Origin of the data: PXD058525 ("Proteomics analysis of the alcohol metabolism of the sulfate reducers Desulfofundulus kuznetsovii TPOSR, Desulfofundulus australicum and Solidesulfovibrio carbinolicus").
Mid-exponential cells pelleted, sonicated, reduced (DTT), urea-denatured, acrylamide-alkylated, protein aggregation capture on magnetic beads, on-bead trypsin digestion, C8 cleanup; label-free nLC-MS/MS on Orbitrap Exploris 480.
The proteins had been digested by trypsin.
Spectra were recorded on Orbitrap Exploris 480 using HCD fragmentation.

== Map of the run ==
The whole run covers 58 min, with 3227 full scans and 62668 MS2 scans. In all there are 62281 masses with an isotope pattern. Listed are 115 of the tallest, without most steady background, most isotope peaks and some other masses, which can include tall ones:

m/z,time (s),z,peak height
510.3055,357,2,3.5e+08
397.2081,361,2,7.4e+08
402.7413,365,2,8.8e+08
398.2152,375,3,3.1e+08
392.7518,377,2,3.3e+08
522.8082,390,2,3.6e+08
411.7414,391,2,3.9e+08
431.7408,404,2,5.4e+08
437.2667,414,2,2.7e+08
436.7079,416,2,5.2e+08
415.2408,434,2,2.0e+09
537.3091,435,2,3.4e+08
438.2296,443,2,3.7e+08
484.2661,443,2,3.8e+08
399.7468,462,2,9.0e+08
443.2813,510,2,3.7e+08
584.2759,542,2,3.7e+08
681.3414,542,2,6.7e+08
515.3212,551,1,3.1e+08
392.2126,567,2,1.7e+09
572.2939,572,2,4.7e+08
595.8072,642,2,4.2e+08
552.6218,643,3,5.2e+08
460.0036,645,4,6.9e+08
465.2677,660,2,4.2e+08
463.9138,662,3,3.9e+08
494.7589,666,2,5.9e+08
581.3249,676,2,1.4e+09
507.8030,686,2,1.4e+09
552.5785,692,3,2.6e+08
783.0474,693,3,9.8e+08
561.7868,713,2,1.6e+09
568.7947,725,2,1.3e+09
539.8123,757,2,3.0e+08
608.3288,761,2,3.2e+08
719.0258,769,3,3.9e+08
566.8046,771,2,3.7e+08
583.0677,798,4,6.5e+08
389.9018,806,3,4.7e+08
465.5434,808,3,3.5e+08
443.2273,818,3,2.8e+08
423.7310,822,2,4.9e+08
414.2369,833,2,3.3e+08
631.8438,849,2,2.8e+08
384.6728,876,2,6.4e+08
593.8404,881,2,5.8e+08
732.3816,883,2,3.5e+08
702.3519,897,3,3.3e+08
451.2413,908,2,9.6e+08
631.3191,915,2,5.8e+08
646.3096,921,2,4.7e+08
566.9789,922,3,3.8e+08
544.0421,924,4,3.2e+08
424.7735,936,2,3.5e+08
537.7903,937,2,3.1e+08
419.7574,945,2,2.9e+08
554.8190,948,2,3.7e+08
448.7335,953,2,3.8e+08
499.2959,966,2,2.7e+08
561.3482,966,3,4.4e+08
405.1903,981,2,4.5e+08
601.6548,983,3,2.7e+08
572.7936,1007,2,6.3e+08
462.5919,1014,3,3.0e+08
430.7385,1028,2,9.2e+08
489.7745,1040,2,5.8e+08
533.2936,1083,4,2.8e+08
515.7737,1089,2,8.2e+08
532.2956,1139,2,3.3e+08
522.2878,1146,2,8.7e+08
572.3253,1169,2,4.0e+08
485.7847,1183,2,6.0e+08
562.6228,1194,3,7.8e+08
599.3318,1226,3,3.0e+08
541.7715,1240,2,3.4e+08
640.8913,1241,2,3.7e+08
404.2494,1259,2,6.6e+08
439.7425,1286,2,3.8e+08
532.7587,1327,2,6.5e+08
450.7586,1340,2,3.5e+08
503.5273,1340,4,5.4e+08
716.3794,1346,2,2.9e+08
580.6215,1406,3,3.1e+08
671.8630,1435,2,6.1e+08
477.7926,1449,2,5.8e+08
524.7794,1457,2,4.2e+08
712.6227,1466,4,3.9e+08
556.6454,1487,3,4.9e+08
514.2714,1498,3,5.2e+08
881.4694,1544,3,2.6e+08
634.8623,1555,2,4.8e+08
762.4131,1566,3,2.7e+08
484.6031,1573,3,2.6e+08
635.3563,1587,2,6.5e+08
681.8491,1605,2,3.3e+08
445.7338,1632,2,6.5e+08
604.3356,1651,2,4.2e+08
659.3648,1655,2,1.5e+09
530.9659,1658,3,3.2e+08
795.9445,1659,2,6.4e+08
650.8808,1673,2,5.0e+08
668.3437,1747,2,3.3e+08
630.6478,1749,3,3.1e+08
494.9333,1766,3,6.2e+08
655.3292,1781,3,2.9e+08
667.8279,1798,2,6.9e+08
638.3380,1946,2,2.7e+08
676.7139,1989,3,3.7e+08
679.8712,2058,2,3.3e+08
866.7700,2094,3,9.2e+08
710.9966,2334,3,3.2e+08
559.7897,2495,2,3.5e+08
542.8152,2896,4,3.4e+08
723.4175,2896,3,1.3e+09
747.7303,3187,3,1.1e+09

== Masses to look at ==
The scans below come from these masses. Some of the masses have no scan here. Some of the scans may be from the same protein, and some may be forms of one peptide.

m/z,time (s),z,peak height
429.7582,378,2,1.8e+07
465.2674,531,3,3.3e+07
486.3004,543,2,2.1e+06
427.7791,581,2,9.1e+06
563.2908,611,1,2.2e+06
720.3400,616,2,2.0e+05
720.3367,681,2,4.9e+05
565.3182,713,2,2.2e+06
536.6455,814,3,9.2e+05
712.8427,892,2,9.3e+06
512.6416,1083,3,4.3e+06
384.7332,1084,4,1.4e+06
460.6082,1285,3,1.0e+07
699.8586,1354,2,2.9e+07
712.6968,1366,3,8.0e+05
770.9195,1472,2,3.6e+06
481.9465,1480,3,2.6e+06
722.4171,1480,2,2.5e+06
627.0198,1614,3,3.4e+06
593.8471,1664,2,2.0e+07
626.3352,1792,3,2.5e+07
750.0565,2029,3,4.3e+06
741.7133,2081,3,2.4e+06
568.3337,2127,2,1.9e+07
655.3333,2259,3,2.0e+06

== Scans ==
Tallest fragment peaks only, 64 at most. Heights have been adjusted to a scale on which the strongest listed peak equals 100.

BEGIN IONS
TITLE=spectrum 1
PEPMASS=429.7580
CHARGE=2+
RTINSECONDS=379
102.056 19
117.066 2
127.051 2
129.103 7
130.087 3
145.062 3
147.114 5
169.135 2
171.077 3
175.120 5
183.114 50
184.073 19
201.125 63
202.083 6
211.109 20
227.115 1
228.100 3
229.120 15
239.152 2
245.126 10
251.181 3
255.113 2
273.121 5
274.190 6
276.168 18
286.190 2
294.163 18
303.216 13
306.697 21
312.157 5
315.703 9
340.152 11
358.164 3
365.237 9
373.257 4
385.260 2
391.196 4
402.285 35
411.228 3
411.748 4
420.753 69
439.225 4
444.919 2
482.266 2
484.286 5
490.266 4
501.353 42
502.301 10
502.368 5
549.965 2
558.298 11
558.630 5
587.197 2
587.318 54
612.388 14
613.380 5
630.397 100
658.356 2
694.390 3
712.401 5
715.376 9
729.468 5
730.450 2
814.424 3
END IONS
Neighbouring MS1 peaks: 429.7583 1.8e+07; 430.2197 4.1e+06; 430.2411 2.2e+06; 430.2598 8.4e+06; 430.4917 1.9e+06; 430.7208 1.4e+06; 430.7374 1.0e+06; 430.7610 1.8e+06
Proposed sequence: EVEVVRK, 0.99
From: HlyD family secretion protein (C3Y92_01720, A0A4P6HHR7, Solidesulfovibrio carbinolicus)
Fragment ions: 147.11 y1 | 303.22 y2 | 402.29 y3 | 501.35 y4 | 251.18 y4(2+) | 630.40 y5 | 315.70 y5(2+) | 729.47 y6 | 365.24 y6(2+) | 229.12 b2 | 358.16 b3 | 712.40 b6 | 129.10 y1-18 | 130.09 y1-17 | 286.19 y2-17 | 385.26 y3-17 | 612.39 y5-18 | 306.70 y5-18(2+) | 211.11 b2-18 | 340.15 b3-18 | 439.23 b4-18 | 694.39 b6-18 | 102.06 a1 | 201.13 a2 | 420.75 precursor-18(2+)
Probably co-isolated: GSGAPVDTR (2+), giving 145.06 b2 | 175.12 y1 | 202.08 b3 | 273.12 b4 | 276.17 y2 | 391.20 y3 | 490.27 y4 | 587.32 y5 | 658.36 y6 | 715.38 y7

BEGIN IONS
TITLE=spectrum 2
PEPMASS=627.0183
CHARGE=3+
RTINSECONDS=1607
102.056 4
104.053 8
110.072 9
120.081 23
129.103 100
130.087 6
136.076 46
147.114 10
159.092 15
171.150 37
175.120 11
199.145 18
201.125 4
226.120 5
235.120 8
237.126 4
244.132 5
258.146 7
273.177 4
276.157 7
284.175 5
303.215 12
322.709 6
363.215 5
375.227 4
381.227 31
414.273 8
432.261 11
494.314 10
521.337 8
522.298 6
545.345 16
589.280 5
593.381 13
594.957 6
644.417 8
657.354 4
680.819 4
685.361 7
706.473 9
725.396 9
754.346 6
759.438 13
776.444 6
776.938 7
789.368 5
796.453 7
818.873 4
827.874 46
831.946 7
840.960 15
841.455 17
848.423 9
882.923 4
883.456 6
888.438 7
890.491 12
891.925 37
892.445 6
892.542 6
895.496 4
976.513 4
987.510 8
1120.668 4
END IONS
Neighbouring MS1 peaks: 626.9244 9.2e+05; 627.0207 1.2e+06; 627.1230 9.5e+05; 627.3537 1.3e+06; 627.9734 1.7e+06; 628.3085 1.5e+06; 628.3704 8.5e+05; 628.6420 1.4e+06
Proposed sequence: VVESTDKEVWLVLPHK, 0.99
From: NHLP leader peptide family natural product (C3Y92_15575, A0A4P6HMX9, Solidesulfovibrio carbinolicus)
Fragment ions: 147.11 y1 | 284.18 y2 | 381.23 y3 | 494.31 y4 | 593.38 y5 | 706.47 y6 | 892.54 y7 | 1120.67 y9 | 776.44 y13(2+) | 840.96 y14(2+) | 890.49 y15(2+) | 199.15 b2 | 888.44 b8 | 987.51 b9 | 129.10 y1-18 | 130.09 y1-17 | 363.22 y3-18 | 831.95 y14-18(2+) | 171.15 a2 | 102.06 imm. E | 110.07 imm. H | 159.09 imm. W | 841.46 y14(2+) 13C

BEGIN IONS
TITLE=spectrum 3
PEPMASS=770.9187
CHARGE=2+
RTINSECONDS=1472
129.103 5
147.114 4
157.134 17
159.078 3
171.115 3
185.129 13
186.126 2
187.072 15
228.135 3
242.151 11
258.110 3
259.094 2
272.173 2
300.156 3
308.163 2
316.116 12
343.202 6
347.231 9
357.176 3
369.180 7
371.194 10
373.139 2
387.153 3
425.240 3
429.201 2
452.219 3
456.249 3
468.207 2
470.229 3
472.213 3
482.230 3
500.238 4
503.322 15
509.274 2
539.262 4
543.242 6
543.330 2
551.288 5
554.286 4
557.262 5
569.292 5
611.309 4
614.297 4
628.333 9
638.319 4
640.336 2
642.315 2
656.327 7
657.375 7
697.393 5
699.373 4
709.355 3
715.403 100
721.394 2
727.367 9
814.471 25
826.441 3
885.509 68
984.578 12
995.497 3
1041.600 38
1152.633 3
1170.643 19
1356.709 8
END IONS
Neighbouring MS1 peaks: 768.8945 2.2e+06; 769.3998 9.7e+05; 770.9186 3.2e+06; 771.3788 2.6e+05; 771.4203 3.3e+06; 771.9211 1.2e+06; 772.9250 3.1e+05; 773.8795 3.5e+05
Proposed sequence: ALGEEGVAVPDGVTVK, 0.99
From: NHLP leader peptide family natural product (C3Y92_15575, A0A4P6HMX9, Solidesulfovibrio carbinolicus)
Fragment ions: 147.11 y1 | 347.23 y3 | 503.32 y5 | 715.40 y7 | 814.47 y8 | 885.51 y9 | 984.58 y10 | 1041.60 y11 | 1170.64 y12 | 1356.71 y14 | 185.13 b2 | 242.15 b3 | 371.19 b4 | 500.24 b5 | 557.26 b6 | 656.33 b7 | 727.37 b8 | 826.44 b9 | 129.10 y1-18 | 697.39 y7-18 | 1152.63 y12-18 | 482.23 b5-18 | 638.32 b7-18 | 709.36 b8-18 | 157.13 a2 | 343.20 a4 | 628.33 a7 | 699.37 a8 | 159.08 internal GE-28 | 171.12 internal LG | 187.07 internal GE | 228.14 internal GVA | 259.09 internal EE | 300.16 internal LGE | 316.12 internal GEE | 357.18 internal EGVA | 369.18 internal VPDG | 373.14 internal GEEG | 429.20 internal LGEE | 470.23 internal PDGVT | 569.29 internal PDGVTV

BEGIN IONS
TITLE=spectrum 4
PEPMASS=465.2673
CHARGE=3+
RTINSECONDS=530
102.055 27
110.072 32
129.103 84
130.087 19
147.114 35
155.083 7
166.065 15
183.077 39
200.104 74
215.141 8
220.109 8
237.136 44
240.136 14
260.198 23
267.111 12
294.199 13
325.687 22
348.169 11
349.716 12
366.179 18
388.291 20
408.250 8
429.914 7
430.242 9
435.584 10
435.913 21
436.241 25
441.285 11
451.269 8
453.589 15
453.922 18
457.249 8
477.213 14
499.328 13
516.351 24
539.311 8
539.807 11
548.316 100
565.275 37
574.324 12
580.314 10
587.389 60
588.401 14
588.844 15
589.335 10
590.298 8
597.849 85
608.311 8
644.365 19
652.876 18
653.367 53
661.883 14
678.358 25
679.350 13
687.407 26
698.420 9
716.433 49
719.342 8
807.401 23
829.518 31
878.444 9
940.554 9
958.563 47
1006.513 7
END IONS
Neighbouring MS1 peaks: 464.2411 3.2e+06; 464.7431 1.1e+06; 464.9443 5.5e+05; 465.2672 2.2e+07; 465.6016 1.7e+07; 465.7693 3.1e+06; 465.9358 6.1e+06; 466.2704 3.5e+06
Proposed sequence: AQVHEIEAQKLK, 0.99
From: HlyD family secretion protein (C3Y92_01720, A0A4P6HHR7, Solidesulfovibrio carbinolicus)
Fragment ions: 147.11 y1 | 260.20 y2 | 388.29 y3 | 516.35 y4 | 587.39 y5 | 294.20 y5(2+) | 716.43 y6 | 829.52 y7 | 958.56 y8 | 548.32 y9(2+) | 597.85 y10(2+) | 661.88 y11(2+) | 200.10 b2 | 565.28 b5 | 678.36 b6 | 807.40 b7 | 878.44 b8 | 129.10 y1-18 | 130.09 y1-17 | 499.33 y4-17 | 698.42 y6-18 | 349.72 y6-18(2+) | 940.55 y8-18 | 539.31 y9-18(2+) | 539.81 y9-17(2+) | 588.84 y10-18(2+) | 589.34 y10-17(2+) | 652.88 y11-18(2+) | 653.37 y11-17(2+) | 183.08 b2-17 | 237.14 internal VH | 267.11 internal HE | 348.17 internal VHE-18 | 366.18 internal VHE | 441.29 internal AQKL | 102.06 imm. E | 110.07 imm. H

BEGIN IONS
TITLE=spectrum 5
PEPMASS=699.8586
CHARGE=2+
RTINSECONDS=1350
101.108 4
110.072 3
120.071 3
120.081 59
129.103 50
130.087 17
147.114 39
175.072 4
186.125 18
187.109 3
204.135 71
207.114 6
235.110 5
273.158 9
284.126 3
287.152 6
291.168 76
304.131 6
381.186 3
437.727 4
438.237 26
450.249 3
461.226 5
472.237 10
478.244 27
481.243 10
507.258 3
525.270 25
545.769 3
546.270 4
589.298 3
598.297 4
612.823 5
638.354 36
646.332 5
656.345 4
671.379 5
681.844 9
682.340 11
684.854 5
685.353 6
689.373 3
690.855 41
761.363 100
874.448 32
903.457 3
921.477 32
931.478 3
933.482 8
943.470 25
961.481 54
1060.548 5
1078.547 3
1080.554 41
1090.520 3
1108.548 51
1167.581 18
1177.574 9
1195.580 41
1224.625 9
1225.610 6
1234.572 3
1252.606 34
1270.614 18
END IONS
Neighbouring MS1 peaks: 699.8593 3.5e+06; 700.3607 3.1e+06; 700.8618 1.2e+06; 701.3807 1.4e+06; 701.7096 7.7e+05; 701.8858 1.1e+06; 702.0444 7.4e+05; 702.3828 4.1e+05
Proposed sequence: SSFRPADISFSGK, 0.99
From: HlyD family secretion protein (C3Y92_01720, A0A4P6HHR7, Solidesulfovibrio carbinolicus)
Fragment ions: 147.11 y1 | 204.14 y2 | 291.17 y3 | 438.24 y4 | 525.27 y5 | 638.35 y6 | 921.48 y9 | 612.82 y11(2+) | 656.35 y12(2+) | 175.07 b2 | 478.24 b4 | 646.33 b6 | 761.36 b7 | 381.19 b7(2+) | 874.45 b8 | 437.73 b8(2+) | 961.48 b9 | 481.24 b9(2+) | 1108.55 b10 | 1195.58 b11 | 598.30 b11(2+) | 1252.61 b12 | 129.10 y1-18 | 130.09 y1-17 | 186.13 y2-18 | 187.11 y2-17 | 273.16 y3-18 | 507.26 y5-18 | 903.46 y9-18 | 1060.55 y10-17 | 304.13 b3-18 | 943.47 b9-18 | 472.24 b9-18(2+) | 545.77 b10-18(2+) | 546.27 b10-17(2+) | 1177.57 b11-18 | 450.25 a4 | 933.48 a9 | 1080.55 a10 | 1167.58 a11 | 690.86 precursor-18(2+) | 207.11 internal SF-28 | 235.11 internal SF | 284.13 internal PAD | 101.11 imm. K | 120.08 imm. F

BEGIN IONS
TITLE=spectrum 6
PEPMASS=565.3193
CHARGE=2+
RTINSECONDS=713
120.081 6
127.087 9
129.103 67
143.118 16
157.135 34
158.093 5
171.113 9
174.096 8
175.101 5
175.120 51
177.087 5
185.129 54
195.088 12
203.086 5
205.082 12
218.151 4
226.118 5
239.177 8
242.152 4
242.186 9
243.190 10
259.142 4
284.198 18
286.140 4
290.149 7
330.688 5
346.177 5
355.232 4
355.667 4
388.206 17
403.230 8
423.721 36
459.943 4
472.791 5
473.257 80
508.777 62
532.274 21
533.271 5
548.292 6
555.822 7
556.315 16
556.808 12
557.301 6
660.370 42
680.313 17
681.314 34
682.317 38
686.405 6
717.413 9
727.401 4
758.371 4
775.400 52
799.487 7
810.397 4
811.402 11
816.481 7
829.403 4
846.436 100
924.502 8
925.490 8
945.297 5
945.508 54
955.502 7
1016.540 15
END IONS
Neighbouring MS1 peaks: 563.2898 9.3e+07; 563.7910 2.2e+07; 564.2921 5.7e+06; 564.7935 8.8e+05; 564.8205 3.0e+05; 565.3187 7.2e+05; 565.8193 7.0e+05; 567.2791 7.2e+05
Proposed sequence: LAVADKEIDR, 0.99
From: HlyD family secretion protein (C3Y92_01720, A0A4P6HHR7, Solidesulfovibrio carbinolicus)
Fragment ions: 175.12 y1 | 290.15 y2 | 403.23 y3 | 532.27 y4 | 660.37 y5 | 330.69 y5(2+) | 775.40 y6 | 388.21 y6(2+) | 846.44 y7 | 423.72 y7(2+) | 945.51 y8 | 473.26 y8(2+) | 1016.54 y9 | 508.78 y9(2+) | 185.13 b2 | 284.20 b3 | 355.23 b4 | 727.40 b7 | 955.50 b9 | 158.09 y1-17 | 758.37 y6-17 | 829.40 y7-17 | 157.14 a2 | 556.32 precursor-18(2+) | 556.81 precursor-17(2+) | 143.12 internal AV-28 | 171.11 internal AV | 242.15 internal AVA | 286.14 internal VAD

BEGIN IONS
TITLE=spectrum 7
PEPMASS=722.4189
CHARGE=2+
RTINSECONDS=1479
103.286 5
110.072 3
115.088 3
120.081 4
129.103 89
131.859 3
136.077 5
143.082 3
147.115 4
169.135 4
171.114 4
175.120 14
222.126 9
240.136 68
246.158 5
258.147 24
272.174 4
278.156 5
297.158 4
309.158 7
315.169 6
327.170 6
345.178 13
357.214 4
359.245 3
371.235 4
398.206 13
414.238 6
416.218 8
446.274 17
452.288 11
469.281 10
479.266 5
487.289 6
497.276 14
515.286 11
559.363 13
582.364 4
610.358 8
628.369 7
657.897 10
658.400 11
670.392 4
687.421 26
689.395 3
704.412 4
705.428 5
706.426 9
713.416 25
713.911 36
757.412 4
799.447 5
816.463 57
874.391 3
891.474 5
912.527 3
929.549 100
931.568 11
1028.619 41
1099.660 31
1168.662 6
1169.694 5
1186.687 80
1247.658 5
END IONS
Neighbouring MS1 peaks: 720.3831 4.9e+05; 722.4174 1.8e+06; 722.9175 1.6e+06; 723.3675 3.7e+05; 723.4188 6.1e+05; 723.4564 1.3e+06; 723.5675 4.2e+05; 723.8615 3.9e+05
Proposed sequence: EKSAVLEQLSLAR, 0.99
From: HlyD family secretion protein (C3Y92_01720, A0A4P6HHR7, Solidesulfovibrio carbinolicus)
Fragment ions: 175.12 y1 | 246.16 y2 | 359.25 y3 | 446.27 y4 | 559.36 y5 | 687.42 y6 | 816.46 y7 | 929.55 y8 | 1028.62 y9 | 1099.66 y10 | 1186.69 y11 | 657.90 y12(2+) | 258.15 b2 | 345.18 b3 | 416.22 b4 | 515.29 b5 | 628.37 b6 | 757.41 b7 | 670.39 y6-17 | 912.53 y8-17 | 240.14 b2-18 | 327.17 b3-18 | 398.21 b4-18 | 497.28 b5-18 | 610.36 b6-18 | 487.29 a5 | 713.42 precursor-18(2+) | 713.91 precursor-17(2+) | 171.11 internal AV | 371.24 internal SAVL | 658.40 y12(2+) 13C

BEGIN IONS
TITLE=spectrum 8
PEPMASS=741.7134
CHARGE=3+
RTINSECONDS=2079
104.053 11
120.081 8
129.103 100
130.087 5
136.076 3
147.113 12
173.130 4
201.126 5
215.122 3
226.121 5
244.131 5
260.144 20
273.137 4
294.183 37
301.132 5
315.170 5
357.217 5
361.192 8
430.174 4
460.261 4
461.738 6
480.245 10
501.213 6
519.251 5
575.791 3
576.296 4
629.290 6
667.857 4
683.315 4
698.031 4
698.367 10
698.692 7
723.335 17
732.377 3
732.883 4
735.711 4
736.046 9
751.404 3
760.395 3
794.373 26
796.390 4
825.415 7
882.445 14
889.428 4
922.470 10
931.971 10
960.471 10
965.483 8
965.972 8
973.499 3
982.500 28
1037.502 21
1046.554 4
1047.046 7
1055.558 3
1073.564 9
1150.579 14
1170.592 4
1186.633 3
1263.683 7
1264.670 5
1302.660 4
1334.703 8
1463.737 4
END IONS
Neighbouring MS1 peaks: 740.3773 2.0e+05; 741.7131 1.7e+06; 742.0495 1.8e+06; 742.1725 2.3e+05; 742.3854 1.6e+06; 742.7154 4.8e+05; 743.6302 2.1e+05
Proposed sequence: MKTVNWEAIIDKAGADADFK, 0.99
From: NHLP leader peptide family natural product (C3Y92_15575, A0A4P6HMX9, Solidesulfovibrio carbinolicus)
Fragment ions: 147.11 y1 | 294.18 y2 | 480.25 y4 | 723.34 y7 | 794.37 y8 | 922.47 y9 | 461.74 y9(2+) | 1037.50 y10 | 519.25 y10(2+) | 1150.58 y11 | 575.79 y11(2+) | 1263.68 y12 | 1334.70 y13 | 667.86 y13(2+) | 1463.74 y14 | 732.38 y14(2+) | 825.42 y15(2+) | 882.45 y16(2+) | 931.97 y17(2+) | 982.50 y18(2+) | 1046.55 y19(2+) | 698.03 y19(3+) | 260.14 b2 | 361.19 b3 | 460.26 b4 | 760.40 b6 | 889.43 b7 | 960.47 b8 | 1073.56 b9 | 1186.63 b10 | 965.48 b18(2+) | 129.10 y1-18 | 130.09 y1-17 | 973.50 y18-18(2+) | 735.71 precursor-18(3+) | 736.05 precursor-17(3+) | 173.13 internal TV-28 | 201.13 internal TV | 244.13 internal DK | 273.14 internal NW-28 | 301.13 internal NW | 315.17 internal TVN | 357.22 internal IDK | 430.17 internal NWE | 501.21 internal NWEA | 104.05 imm. M | 120.08 imm. F | 576.30 y11(2+) 13C | 732.88 y14(2+) 13C | 1047.05 y19(2+) 13C

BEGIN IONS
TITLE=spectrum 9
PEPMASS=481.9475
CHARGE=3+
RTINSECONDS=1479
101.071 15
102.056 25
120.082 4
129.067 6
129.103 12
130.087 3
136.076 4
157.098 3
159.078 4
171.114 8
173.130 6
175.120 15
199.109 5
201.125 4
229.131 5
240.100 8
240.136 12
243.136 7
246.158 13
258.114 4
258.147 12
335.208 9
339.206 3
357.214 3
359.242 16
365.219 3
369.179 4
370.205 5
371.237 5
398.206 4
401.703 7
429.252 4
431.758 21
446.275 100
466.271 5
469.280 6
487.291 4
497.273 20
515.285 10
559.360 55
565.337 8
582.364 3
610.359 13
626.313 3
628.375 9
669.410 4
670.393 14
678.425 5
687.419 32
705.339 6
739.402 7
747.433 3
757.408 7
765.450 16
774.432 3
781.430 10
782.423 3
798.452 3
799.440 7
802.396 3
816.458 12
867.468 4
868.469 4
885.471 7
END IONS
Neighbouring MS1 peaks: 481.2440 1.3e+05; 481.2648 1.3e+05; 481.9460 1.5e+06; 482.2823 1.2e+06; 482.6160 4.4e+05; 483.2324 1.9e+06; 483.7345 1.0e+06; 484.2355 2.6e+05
Same neutral mass as scan 7, at another charge and at about the same time. Shared peaks include scan 7's b7, y1, y2, y3, y4, y5, y6 and y7.
Proposed sequence: EKSAVLEQLSLAR, 0.99
From: HlyD family secretion protein (C3Y92_01720, A0A4P6HHR7, Solidesulfovibrio carbinolicus)
Fragment ions: 175.12 y1 | 246.16 y2 | 359.24 y3 | 446.28 y4 | 559.36 y5 | 687.42 y6 | 816.46 y7 | 258.15 b2 | 515.29 b5 | 628.38 b6 | 757.41 b7 | 885.47 b8 | 229.13 y2-17 | 429.25 y4-17 | 669.41 y6-18 | 670.39 y6-17 | 335.21 y6-18(2+) | 798.45 y7-18 | 799.44 y7-17 | 240.14 b2-18 | 398.21 b4-18 | 497.27 b5-18 | 610.36 b6-18 | 739.40 b7-18 | 370.21 b7-18(2+) | 867.47 b8-18 | 102.06 a1 | 487.29 a5 | 159.08 internal SA | 171.11 internal AV | 173.13 internal LS-28 | 201.13 internal LS | 243.14 internal LE | 101.07 imm. Q

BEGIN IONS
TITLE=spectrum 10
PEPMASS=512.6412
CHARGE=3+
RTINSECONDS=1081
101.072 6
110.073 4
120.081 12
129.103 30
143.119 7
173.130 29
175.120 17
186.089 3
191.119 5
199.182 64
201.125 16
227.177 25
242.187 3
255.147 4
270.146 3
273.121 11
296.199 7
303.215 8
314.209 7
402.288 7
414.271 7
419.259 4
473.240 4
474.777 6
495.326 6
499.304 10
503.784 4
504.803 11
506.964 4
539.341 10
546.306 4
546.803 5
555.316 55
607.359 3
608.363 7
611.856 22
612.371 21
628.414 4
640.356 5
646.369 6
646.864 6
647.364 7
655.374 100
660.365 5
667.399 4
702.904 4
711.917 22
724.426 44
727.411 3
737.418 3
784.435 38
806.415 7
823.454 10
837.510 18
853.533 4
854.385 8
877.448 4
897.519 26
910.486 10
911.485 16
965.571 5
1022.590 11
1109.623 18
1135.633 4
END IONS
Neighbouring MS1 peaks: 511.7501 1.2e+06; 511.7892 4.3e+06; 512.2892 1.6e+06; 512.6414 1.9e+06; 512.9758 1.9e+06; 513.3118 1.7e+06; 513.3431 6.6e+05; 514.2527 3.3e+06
Proposed sequence: ILSLSGQIGQHVKR, 0.99
From: HlyD family secretion protein (C3Y92_01720, A0A4P6HHR7, Solidesulfovibrio carbinolicus)
Fragment ions: 175.12 y1 | 303.22 y2 | 402.29 y3 | 539.34 y4 | 667.40 y5 | 724.43 y6 | 837.51 y7 | 419.26 y7(2+) | 965.57 y8 | 1022.59 y9 | 1109.62 y10 | 555.32 y10(2+) | 611.86 y11(2+) | 655.37 y12(2+) | 711.92 y13(2+) | 227.18 b2 | 314.21 b3 | 474.78 y8-17(2+) | 546.31 y10-18(2+) | 546.80 y10-17(2+) | 646.37 y12-18(2+) | 646.86 y12-17(2+) | 296.20 b3-18 | 199.18 a2 | 506.96 precursor-17(3+) | 173.13 internal LS-28 | 186.09 internal GQ | 201.13 internal LS | 273.12 internal SGQ | 101.07 imm. Q | 110.07 imm. H | 647.36 y12-17(2+) 13C
Probably co-isolated: KLGDIGGIPR (2+), giving 242.19 b2 | 499.30 y5 | 727.41 y7 | 784.44 y8 | 897.52 y9

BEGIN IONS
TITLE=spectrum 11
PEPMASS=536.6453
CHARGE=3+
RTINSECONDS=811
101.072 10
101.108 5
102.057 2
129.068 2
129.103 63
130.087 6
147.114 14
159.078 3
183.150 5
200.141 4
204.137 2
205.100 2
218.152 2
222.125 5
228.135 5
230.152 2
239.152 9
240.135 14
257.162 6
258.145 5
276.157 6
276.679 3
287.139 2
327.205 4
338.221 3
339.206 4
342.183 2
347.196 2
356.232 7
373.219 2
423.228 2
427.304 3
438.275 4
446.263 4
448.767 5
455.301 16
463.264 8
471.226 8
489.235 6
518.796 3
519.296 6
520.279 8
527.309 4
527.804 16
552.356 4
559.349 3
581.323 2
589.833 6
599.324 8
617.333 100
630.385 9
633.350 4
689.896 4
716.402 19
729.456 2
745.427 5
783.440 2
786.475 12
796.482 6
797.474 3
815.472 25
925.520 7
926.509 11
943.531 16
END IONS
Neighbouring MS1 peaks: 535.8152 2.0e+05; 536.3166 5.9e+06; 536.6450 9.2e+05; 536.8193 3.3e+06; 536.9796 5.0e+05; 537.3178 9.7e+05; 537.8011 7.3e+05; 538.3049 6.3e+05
Proposed sequence: TKLSPANIKELEHK, 0.85; or none of these, 0.15
From: HlyD family secretion protein (C3Y92_01720, A0A4P6HHR7, Solidesulfovibrio carbinolicus)
Fragment ions: 147.11 y1 | 783.44 y6 | 448.77 y7(2+) | 589.83 y10(2+) | 633.35 y11(2+) | 689.90 y12(2+) | 230.15 b2 | 129.10 y1-18 | 130.09 y1-17 | 745.43 y13-17(2+) | 101.11 imm. K | 102.06 imm. E
Probably co-isolated: KQVVPPFEK (2+), giving 257.16 b2 | 276.16 y2 | 356.23 b3 | 423.23 y3 | 455.30 b4 | 520.28 y4 | 552.36 b5 | 617.33 y5 | 716.40 y6 | 796.48 b7 | 815.47 y7 | 925.52 b8 | 943.53 y8

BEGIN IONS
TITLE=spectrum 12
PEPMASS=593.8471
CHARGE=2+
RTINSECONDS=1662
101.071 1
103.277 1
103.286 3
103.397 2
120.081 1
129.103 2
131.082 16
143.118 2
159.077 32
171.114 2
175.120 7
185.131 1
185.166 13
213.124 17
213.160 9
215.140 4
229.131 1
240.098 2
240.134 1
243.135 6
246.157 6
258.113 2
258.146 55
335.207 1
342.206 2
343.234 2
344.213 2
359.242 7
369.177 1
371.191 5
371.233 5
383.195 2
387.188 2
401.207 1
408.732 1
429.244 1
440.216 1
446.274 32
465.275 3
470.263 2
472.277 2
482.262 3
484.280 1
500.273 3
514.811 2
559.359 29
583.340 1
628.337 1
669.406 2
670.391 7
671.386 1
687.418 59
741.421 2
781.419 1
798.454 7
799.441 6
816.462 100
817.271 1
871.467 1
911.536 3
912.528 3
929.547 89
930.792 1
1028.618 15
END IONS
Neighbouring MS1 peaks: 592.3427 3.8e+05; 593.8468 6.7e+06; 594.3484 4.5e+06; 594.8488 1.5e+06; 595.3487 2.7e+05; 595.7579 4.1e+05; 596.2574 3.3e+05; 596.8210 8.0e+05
Against scan 9, the neutral mass is about 257.14 Da lighter. The peaks in common include that scan's y1, y2, y3, y4, y5, y6 and y7. Shifted by that mass: scan 9's b5 to 258.15 (b3 here), b6 to 371.23 (b4 here), b7 to 500.27 (b5 here), b8 to 628.34 (b6 here).
Proposed sequence: SAVLEQLSLAR, 0.99
From: HlyD family secretion protein (C3Y92_01720, A0A4P6HHR7, Solidesulfovibrio carbinolicus)
Fragment ions: 175.12 y1 | 246.16 y2 | 359.24 y3 | 446.27 y4 | 559.36 y5 | 687.42 y6 | 344.21 y6(2+) | 816.46 y7 | 408.73 y7(2+) | 929.55 y8 | 465.28 y8(2+) | 1028.62 y9 | 514.81 y9(2+) | 159.08 b2 | 258.15 b3 | 371.23 b4 | 500.27 b5 | 628.34 b6 | 741.42 b7 | 229.13 y2-17 | 429.24 y4-17 | 669.41 y6-18 | 670.39 y6-17 | 335.21 y6-18(2+) | 798.45 y7-18 | 799.44 y7-17 | 911.54 y8-18 | 912.53 y8-17 | 240.13 b3-18 | 482.26 b5-18 | 131.08 a2 | 343.23 a4 | 472.28 a5 | 143.12 internal AV-28 | 171.11 internal AV | 185.13 internal LA | 185.17 internal VL-28 | 213.16 internal VL | 215.14 internal LE-28 | 243.14 internal LE | 342.21 internal VLE | 371.19 internal LEQ | 470.26 internal VLEQ | 484.28 internal LEQL | 101.07 imm. Q

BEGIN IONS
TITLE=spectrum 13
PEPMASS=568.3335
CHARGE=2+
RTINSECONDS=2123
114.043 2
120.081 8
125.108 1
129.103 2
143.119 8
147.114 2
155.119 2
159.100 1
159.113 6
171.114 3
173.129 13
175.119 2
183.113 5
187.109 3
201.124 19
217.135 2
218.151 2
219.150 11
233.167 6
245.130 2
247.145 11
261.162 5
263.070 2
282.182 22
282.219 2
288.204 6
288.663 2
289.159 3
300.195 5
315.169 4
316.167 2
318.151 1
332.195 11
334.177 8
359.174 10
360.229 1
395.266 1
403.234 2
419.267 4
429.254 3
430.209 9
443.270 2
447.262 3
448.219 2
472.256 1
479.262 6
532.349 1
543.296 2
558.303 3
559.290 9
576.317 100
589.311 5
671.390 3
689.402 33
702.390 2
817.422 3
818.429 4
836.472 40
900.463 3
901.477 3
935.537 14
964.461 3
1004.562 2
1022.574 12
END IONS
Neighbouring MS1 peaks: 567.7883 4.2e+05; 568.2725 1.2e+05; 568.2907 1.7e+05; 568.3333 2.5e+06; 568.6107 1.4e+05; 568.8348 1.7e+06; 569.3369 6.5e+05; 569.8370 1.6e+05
Proposed sequence: LSVFLPFNAK, 0.99
From: HlyD family secretion protein (C3Y92_01720, A0A4P6HHR7, Solidesulfovibrio carbinolicus)
Fragment ions: 147.11 y1 | 218.15 y2 | 332.20 y3 | 479.26 y4 | 576.32 y5 | 288.66 y5(2+) | 689.40 y6 | 836.47 y7 | 935.54 y8 | 1022.57 y9 | 201.12 b2 | 300.20 b3 | 447.26 b4 | 129.10 y1-18 | 315.17 y3-17 | 559.29 y5-17 | 1004.56 y9-18 | 183.11 b2-18 | 282.18 b3-18 | 429.25 b4-18 | 901.48 b8-17 | 173.13 a2 | 419.27 a4 | 159.11 internal SV-28 | 187.11 internal SV | 217.14 internal PF-28 | 219.15 internal VF-28 | 233.17 internal FL-28 | 245.13 internal PF | 247.15 internal VF | 261.16 internal FL | 316.17 internal SVF-18 | 334.18 internal SVF | 359.17 internal PFN | 360.23 internal VFL | 430.21 internal PFNA | 472.26 internal LPFN | 120.08 imm. F
Probably co-isolated: GIM(ox)DIWDLR (2+), giving 171.11 b2 | 175.12 y1 | 288.20 y2 | 318.15 b3 | 403.23 y3 | 589.31 y4 | 817.42 y6 | 964.46 y7

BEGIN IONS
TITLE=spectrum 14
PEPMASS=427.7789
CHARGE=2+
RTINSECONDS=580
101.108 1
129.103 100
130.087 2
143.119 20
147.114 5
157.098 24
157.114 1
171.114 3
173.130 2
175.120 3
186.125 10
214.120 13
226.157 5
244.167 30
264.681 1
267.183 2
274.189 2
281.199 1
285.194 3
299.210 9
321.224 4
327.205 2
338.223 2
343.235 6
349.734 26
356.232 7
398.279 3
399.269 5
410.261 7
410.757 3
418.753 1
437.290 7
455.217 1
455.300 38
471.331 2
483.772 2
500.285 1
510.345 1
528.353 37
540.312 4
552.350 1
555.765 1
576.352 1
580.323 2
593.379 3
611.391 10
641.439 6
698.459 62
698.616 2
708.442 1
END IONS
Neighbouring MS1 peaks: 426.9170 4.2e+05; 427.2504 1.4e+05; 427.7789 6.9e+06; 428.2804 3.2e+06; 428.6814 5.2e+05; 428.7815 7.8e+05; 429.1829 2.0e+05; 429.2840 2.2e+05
Proposed sequence: GVGIGKVPK, 0.99
From: HlyD family secretion protein (C3Y92_01720, A0A4P6HHR7, Solidesulfovibrio carbinolicus)
Fragment ions: 147.11 y1 | 244.17 y2 | 343.24 y3 | 471.33 y4 | 528.35 y5 | 264.68 y5(2+) | 641.44 y6 | 321.22 y6(2+) | 698.46 y7 | 349.73 y7(2+) | 399.27 y8(2+) | 157.10 b2 | 214.12 b3 | 327.21 b4 | 611.39 b7 | 708.44 b8 | 130.09 y1-17 | 226.16 y2-18 | 593.38 b7-18 | 129.10 a2 | 186.13 a3 | 299.21 a4 | 143.12 internal GI-28 | 171.11 internal GI | 285.19 internal GKV | 356.23 internal GIGK | 398.28 internal IGKV | 101.11 imm. K

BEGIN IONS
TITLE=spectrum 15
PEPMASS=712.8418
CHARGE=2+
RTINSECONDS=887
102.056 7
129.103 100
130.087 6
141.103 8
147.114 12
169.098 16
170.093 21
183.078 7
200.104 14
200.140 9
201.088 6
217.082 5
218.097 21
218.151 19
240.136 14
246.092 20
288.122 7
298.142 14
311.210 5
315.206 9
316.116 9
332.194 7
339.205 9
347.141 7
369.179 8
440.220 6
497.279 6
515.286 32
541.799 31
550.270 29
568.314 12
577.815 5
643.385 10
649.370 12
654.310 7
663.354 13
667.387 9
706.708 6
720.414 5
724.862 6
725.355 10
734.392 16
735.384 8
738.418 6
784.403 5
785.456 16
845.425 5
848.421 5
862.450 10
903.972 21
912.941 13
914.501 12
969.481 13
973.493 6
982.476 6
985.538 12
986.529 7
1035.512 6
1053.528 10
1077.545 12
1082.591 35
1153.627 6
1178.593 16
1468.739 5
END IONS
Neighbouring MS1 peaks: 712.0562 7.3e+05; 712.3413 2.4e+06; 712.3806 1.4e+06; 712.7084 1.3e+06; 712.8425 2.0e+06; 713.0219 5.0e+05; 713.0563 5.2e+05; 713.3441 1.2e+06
Proposed sequence: NMTSQQAISMNAK with an M+1 precursor, 0.99
From: HlyD family secretion protein (C3Y92_01720, A0A4P6HHR7, Solidesulfovibrio carbinolicus)
Fragment ions: 147.11 y1 | 218.15 y2 | 332.19 y3 | 550.27 y5 | 663.35 y6 | 734.39 y7 | 862.45 y8 | 1077.55 y10 | 1178.59 y11 | 246.09 b2 | 347.14 b3 | 129.10 y1-18 | 130.09 y1-17 | 200.14 y2-18 | 845.43 y8-17 | 218.10 a2

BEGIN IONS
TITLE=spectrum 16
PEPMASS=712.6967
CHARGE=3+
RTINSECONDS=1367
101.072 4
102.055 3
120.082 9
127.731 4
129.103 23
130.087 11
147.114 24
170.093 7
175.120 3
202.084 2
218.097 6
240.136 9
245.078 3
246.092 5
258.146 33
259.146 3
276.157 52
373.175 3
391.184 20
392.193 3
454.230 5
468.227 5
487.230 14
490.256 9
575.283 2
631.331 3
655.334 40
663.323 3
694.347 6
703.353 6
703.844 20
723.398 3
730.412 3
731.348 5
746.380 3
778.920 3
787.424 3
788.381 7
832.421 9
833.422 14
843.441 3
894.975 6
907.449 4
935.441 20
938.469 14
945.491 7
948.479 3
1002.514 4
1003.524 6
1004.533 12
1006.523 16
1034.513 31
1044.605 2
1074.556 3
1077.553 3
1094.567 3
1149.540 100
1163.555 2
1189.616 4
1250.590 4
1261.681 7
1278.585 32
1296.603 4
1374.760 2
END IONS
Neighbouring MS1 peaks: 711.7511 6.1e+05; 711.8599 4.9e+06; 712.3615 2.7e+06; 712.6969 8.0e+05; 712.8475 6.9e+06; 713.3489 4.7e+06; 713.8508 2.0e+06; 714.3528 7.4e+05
Proposed sequence: NMTSQQAISMNAKEVEVVR with an M+1 precursor, 0.90
From: HlyD family secretion protein (C3Y92_01720, A0A4P6HHR7, Solidesulfovibrio carbinolicus)
Fragment ions: 175.12 y1 | 730.41 y6 | 1261.68 y11 | 631.33 y11(2+) | 1374.76 y12 | 723.40 y13(2+) | 787.42 y14(2+) | 894.98 y16(2+) | 945.49 y17(2+) | 246.09 b2 | 778.92 y14-17(2+) | 1002.51 y18-17(2+) | 218.10 a2 | 101.07 imm. Q | 102.06 imm. E

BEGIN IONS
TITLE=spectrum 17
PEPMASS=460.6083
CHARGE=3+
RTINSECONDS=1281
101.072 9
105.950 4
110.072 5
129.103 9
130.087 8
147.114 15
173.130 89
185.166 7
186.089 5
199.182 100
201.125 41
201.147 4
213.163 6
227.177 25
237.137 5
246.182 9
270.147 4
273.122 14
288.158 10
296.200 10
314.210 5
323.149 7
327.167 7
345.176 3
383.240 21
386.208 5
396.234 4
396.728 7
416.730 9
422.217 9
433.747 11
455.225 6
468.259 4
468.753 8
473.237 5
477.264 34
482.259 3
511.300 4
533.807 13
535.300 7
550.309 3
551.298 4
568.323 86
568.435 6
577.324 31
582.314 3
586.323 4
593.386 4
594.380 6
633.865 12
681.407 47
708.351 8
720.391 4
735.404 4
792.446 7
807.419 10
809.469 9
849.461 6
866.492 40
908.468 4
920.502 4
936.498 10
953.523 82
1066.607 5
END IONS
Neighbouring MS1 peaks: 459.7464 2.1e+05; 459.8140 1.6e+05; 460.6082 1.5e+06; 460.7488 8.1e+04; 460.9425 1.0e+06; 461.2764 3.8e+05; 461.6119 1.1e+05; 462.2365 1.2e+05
Relative to scan 10, this peptide measures about 156.10 Da lighter. The peaks in common include that scan's b2 and b3. Shifted by that mass: scan 10's y2 to 147.11 (y1 here), y3 to 246.18 (y2 here), y4 to 383.24 (y3 here), y5 to 511.30 (y4 here), y6 to 568.32 (y5 here).
Proposed sequence: ILSLSGQIGQHVK, 0.99
From: HlyD family secretion protein (C3Y92_01720, A0A4P6HHR7, Solidesulfovibrio carbinolicus)
Fragment ions: 147.11 y1 | 246.18 y2 | 383.24 y3 | 511.30 y4 | 568.32 y5 | 681.41 y6 | 809.47 y7 | 866.49 y8 | 433.75 y8(2+) | 953.52 y9 | 477.26 y9(2+) | 1066.61 y10 | 533.81 y10(2+) | 577.32 y11(2+) | 633.87 y12(2+) | 227.18 b2 | 314.21 b3 | 129.10 y1-18 | 130.09 y1-17 | 551.30 y5-17 | 792.45 y7-17 | 396.73 y7-17(2+) | 849.46 y8-17 | 936.50 y9-17 | 468.26 y9-18(2+) | 468.75 y9-17(2+) | 296.20 b3-18 | 199.18 a2 | 173.13 internal LS-28 | 186.09 internal GQ | 201.13 internal LS | 237.14 internal HV | 270.15 internal SLS-18 | 273.12 internal SGQ | 288.16 internal SLS | 323.15 internal GQH | 345.18 internal SLSG | 386.21 internal LSGQ | 422.22 internal GQHV | 101.07 imm. Q | 110.07 imm. H

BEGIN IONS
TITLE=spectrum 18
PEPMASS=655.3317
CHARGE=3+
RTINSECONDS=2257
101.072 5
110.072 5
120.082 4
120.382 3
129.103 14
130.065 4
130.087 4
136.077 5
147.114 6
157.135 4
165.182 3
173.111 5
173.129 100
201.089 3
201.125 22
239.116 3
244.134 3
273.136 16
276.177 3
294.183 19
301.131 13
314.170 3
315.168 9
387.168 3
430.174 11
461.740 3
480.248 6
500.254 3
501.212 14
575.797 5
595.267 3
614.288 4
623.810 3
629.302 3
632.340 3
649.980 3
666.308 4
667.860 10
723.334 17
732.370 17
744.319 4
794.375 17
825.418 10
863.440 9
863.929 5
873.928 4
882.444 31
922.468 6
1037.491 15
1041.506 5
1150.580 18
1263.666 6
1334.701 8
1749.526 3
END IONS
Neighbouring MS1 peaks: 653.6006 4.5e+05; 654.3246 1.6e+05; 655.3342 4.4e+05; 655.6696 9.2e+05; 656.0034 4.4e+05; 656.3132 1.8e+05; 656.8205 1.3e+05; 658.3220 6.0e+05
Against scan 8, this peptide measures about 259.15 Da lighter. The peaks in common include scan 8's y11, y11(2+), y12, y13, y13(2+), y14(2+), y15(2+) and y16(2+).
Proposed sequence: TVNWEAIIDKAGADADFK, 0.99
From: NHLP leader peptide family natural product (C3Y92_15575, A0A4P6HMX9, Solidesulfovibrio carbinolicus)
Fragment ions: 147.11 y1 | 294.18 y2 | 480.25 y4 | 666.31 y6 | 723.33 y7 | 794.38 y8 | 922.47 y9 | 461.74 y9(2+) | 1037.49 y10 | 1150.58 y11 | 575.80 y11(2+) | 1263.67 y12 | 632.34 y12(2+) | 1334.70 y13 | 667.86 y13(2+) | 732.37 y14(2+) | 825.42 y15(2+) | 882.44 y16(2+) | 201.13 b2 | 315.17 b3 | 129.10 y1-18 | 130.09 y1-17 | 873.93 y16-17(2+) | 173.13 a2 | 201.09 internal EA | 273.14 internal NW-28 | 301.13 internal NW | 387.17 internal WEA | 430.17 internal NWE | 500.25 internal WEAI | 501.21 internal NWEA | 120.08 imm. F

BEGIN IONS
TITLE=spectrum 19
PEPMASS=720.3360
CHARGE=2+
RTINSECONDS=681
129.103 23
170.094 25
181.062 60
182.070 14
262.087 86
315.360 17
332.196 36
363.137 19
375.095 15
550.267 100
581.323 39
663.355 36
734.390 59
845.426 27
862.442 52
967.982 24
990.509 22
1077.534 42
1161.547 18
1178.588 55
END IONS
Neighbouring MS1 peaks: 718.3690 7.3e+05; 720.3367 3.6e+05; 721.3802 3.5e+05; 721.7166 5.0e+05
Proposed sequence: NM(ox)TSQQAISMNAK, 0.99
From: HlyD family secretion protein (C3Y92_01720, A0A4P6HHR7, Solidesulfovibrio carbinolicus)
Fragment ions: 332.20 y3 | 550.27 y5 | 663.36 y6 | 734.39 y7 | 862.44 y8 | 990.51 y9 | 1077.53 y10 | 1178.59 y11 | 262.09 b2 | 363.14 b3 | 129.10 y1-18 | 845.43 y8-17 | 1161.55 y11-17

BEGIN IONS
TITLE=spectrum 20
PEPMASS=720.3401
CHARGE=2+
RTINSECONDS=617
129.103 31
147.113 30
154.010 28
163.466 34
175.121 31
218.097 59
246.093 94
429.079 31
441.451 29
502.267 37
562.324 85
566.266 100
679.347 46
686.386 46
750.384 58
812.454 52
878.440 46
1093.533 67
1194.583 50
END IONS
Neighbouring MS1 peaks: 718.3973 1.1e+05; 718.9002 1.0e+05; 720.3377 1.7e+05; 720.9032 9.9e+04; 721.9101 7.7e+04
Proposed sequence: NMTSQQAISM(ox)NAK, 0.99
From: HlyD family secretion protein (C3Y92_01720, A0A4P6HHR7, Solidesulfovibrio carbinolicus)
Fragment ions: 147.11 y1 | 566.27 y5 | 679.35 y6 | 750.38 y7 | 878.44 y8 | 1093.53 y10 | 1194.58 y11 | 246.09 b2 | 129.10 y1-18 | 502.27 y5-64 | 686.39 y7-64 | 218.10 a2

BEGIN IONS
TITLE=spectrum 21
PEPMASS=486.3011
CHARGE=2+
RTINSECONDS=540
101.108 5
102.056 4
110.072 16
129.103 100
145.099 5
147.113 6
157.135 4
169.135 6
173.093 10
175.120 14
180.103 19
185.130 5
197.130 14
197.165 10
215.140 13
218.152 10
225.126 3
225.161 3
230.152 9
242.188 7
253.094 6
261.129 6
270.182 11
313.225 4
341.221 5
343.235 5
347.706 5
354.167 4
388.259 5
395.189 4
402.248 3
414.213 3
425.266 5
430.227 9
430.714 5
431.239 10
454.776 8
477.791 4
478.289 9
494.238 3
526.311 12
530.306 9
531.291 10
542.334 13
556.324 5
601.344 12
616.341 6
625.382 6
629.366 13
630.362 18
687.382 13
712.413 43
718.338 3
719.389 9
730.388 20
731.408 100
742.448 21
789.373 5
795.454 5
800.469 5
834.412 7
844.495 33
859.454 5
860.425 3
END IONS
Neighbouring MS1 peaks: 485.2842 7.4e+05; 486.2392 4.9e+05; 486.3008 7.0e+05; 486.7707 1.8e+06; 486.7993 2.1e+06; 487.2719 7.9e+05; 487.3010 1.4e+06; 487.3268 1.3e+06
Proposed sequence: TKLSPANIK, 0.65; or none of these, 0.35
From: HlyD family secretion protein (C3Y92_01720, A0A4P6HHR7, Solidesulfovibrio carbinolicus), if the peptide is right
Fragment ions: 147.11 y1 | 542.33 y5 | 629.37 y6 | 742.45 y7 | 230.15 b2 | 343.24 b3 | 129.10 y1-18 | 242.19 y2-18 | 477.79 precursor-17(2+) | 101.11 imm. K
Probably co-isolated: LM(ox)SVTHIR (2+), giving 175.12 y1 | 261.13 b2 | 425.27 y3 | 526.31 y4 | 625.38 y5 | 712.41 y6 | 859.45 y7

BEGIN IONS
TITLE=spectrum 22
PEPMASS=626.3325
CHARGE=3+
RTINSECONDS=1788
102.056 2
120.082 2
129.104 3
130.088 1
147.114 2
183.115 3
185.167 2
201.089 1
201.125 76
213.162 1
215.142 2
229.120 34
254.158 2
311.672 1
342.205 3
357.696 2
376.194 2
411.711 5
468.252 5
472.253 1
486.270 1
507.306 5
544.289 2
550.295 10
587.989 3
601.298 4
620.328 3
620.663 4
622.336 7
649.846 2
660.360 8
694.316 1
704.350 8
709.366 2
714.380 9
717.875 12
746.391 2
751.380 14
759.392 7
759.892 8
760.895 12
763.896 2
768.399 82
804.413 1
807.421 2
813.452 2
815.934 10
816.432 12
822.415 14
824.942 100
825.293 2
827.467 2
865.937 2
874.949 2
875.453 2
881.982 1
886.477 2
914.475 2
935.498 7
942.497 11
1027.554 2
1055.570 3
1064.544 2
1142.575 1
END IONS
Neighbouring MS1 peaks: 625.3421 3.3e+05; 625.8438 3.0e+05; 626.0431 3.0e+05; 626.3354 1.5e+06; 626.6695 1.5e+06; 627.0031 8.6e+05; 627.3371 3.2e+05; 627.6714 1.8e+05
Proposed sequence: DLLTDRVELAEDRFGK, 0.99
From: HlyD family secretion protein (C3Y92_01720, A0A4P6HHR7, Solidesulfovibrio carbinolicus)
Fragment ions: 147.11 y1 | 507.31 y4 | 254.16 y4(2+) | 622.34 y5 | 311.67 y5(2+) | 751.38 y6 | 376.19 y6(2+) | 822.42 y7 | 411.71 y7(2+) | 935.50 y8 | 468.25 y8(2+) | 1064.54 y9 | 660.36 y11(2+) | 717.88 y12(2+) | 768.40 y13(2+) | 824.94 y14(2+) | 550.30 y14(3+) | 587.99 y15(3+) | 229.12 b2 | 342.21 b3 | 714.38 b6 | 357.70 b6(2+) | 813.45 b7 | 942.50 b8 | 1055.57 b9 | 763.90 b13(2+) | 865.94 b15(2+) | 129.10 y1-18 | 130.09 y1-17 | 804.41 y7-18 | 709.37 y12-17(2+) | 759.39 y13-18(2+) | 759.89 y13-17(2+) | 815.93 y14-18(2+) | 816.43 y14-17(2+) | 201.13 a2 | 620.33 precursor-18(3+) | 620.66 precursor-17(3+) | 201.09 internal AE | 215.14 internal LT | 472.25 internal TDRV | 486.27 internal LTDR | 102.06 imm. E | 120.08 imm. F

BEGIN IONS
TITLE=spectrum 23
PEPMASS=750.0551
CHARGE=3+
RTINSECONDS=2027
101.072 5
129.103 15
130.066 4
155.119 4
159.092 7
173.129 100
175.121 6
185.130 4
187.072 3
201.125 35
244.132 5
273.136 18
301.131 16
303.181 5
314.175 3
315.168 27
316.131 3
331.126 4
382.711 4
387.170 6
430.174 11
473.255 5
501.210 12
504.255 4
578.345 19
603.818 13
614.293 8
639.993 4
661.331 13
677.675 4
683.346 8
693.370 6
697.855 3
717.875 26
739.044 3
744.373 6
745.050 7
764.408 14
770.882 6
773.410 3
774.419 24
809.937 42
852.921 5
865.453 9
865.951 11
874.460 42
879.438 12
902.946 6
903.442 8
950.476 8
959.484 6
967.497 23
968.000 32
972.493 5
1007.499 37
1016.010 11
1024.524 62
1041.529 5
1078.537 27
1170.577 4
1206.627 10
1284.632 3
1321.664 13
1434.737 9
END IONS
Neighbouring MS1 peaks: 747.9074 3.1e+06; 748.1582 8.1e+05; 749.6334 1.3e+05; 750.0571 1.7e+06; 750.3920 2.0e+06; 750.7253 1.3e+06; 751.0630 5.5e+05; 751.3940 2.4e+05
Compared with scan 18, this peptide measures about 284.17 Da heavier. Shared peaks include that scan's b2 and b3. Moved by the same mass: that scan's y2 to 578.35 (y4 here), y4 to 764.41 (y6 here), y6 to 950.48 (y8 here), y7 to 1007.50 (y9 here), y8 to 1078.54 (y10 here).
Proposed sequence: TVNWEAIIDKAGADADFKQR, 0.99
From: NHLP leader peptide family natural product (C3Y92_15575, A0A4P6HMX9, Solidesulfovibrio carbinolicus)
Fragment ions: 175.12 y1 | 303.18 y2 | 578.35 y4 | 693.37 y5 | 764.41 y6 | 382.71 y6(2+) | 879.44 y7 | 950.48 y8 | 1007.50 y9 | 504.26 y9(2+) | 1078.54 y10 | 1206.63 y11 | 603.82 y11(2+) | 1321.66 y12 | 661.33 y12(2+) | 1434.74 y13 | 717.88 y13(2+) | 774.42 y14(2+) | 809.94 y15(2+) | 874.46 y16(2+) | 967.50 y17(2+) | 1024.52 y18(2+) | 683.35 y18(3+) | 201.13 b2 | 315.17 b3 | 865.45 y16-18(2+) | 865.95 y16-17(2+) | 1016.01 y18-17(2+) | 173.13 a2 | 744.37 precursor-17(3+) | 185.13 internal AI | 187.07 internal AD | 244.13 internal DK | 273.14 internal NW-28 | 301.13 internal NW | 314.18 internal EAI | 316.13 internal WE | 387.17 internal WEA | 430.17 internal NWE | 501.21 internal NWEA | 101.07 imm. Q | 159.09 imm. W | 968.00 y17(2+) 13C

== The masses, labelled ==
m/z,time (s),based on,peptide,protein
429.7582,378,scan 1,EVEVVRK,HlyD family secretion protein (A0A4P6HHR7)
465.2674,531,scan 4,AQVHEIEAQKLK,HlyD family secretion protein (A0A4P6HHR7)
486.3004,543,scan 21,TKLSPANIK (uncertain),"HlyD family secretion protein (A0A4P6HHR7), if the peptide is right"
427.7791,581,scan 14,GVGIGKVPK,HlyD family secretion protein (A0A4P6HHR7)
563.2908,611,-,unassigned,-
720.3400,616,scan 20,NMTSQQAISM(ox)NAK,HlyD family secretion protein (A0A4P6HHR7)
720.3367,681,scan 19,NM(ox)TSQQAISMNAK,HlyD family secretion protein (A0A4P6HHR7)
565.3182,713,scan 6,LAVADKEIDR,HlyD family secretion protein (A0A4P6HHR7)
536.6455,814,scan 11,TKLSPANIKELEHK,HlyD family secretion protein (A0A4P6HHR7)
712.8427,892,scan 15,NMTSQQAISMNAK with an M+1 precursor,HlyD family secretion protein (A0A4P6HHR7)
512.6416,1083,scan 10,ILSLSGQIGQHVKR,HlyD family secretion protein (A0A4P6HHR7)
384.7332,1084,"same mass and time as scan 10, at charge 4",ILSLSGQIGQHVKR,HlyD family secretion protein (A0A4P6HHR7)
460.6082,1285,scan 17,ILSLSGQIGQHVK,HlyD family secretion protein (A0A4P6HHR7)
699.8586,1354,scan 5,SSFRPADISFSGK,HlyD family secretion protein (A0A4P6HHR7)
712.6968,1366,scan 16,NMTSQQAISMNAKEVEVVR with an M+1 precursor,HlyD family secretion protein (A0A4P6HHR7)
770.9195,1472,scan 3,ALGEEGVAVPDGVTVK,NHLP leader peptide family natural product (A0A4P6HMX9)
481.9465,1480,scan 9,EKSAVLEQLSLAR,HlyD family secretion protein (A0A4P6HHR7)
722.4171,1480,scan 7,EKSAVLEQLSLAR,HlyD family secretion protein (A0A4P6HHR7)
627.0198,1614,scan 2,VVESTDKEVWLVLPHK,NHLP leader peptide family natural product (A0A4P6HMX9)
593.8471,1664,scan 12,SAVLEQLSLAR,HlyD family secretion protein (A0A4P6HHR7)
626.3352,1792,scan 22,DLLTDRVELAEDRFGK,HlyD family secretion protein (A0A4P6HHR7)
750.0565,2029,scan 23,TVNWEAIIDKAGADADFKQR,NHLP leader peptide family natural product (A0A4P6HMX9)
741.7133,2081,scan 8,MKTVNWEAIIDKAGADADFK,NHLP leader peptide family natural product (A0A4P6HMX9)
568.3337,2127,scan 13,LSVFLPFNAK,HlyD family secretion protein (A0A4P6HHR7)
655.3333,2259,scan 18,TVNWEAIIDKAGADADFK,NHLP leader peptide family natural product (A0A4P6HMX9)

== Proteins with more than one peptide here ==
- Scans 1, 4, 5, 6, 7, 9, 10, 11, 12, 13, 14, 15, 16, 17, 19, 20 and 22: 14 peptides of HlyD family secretion protein (C3Y92_01720, A0A4P6HHR7, Solidesulfovibrio carbinolicus). These scans cover residues 35-47, 54-77, 96-119, 134-191 and 235-246 of its 312 residues. Scan 21 may belong here too.
- Scans 2, 3, 8, 18 and 23: 5 peptides of NHLP leader peptide family natural product (C3Y92_15575, A0A4P6HMX9, Solidesulfovibrio carbinolicus). These scans cover residues 1-22 and 30-61 of its 97 residues.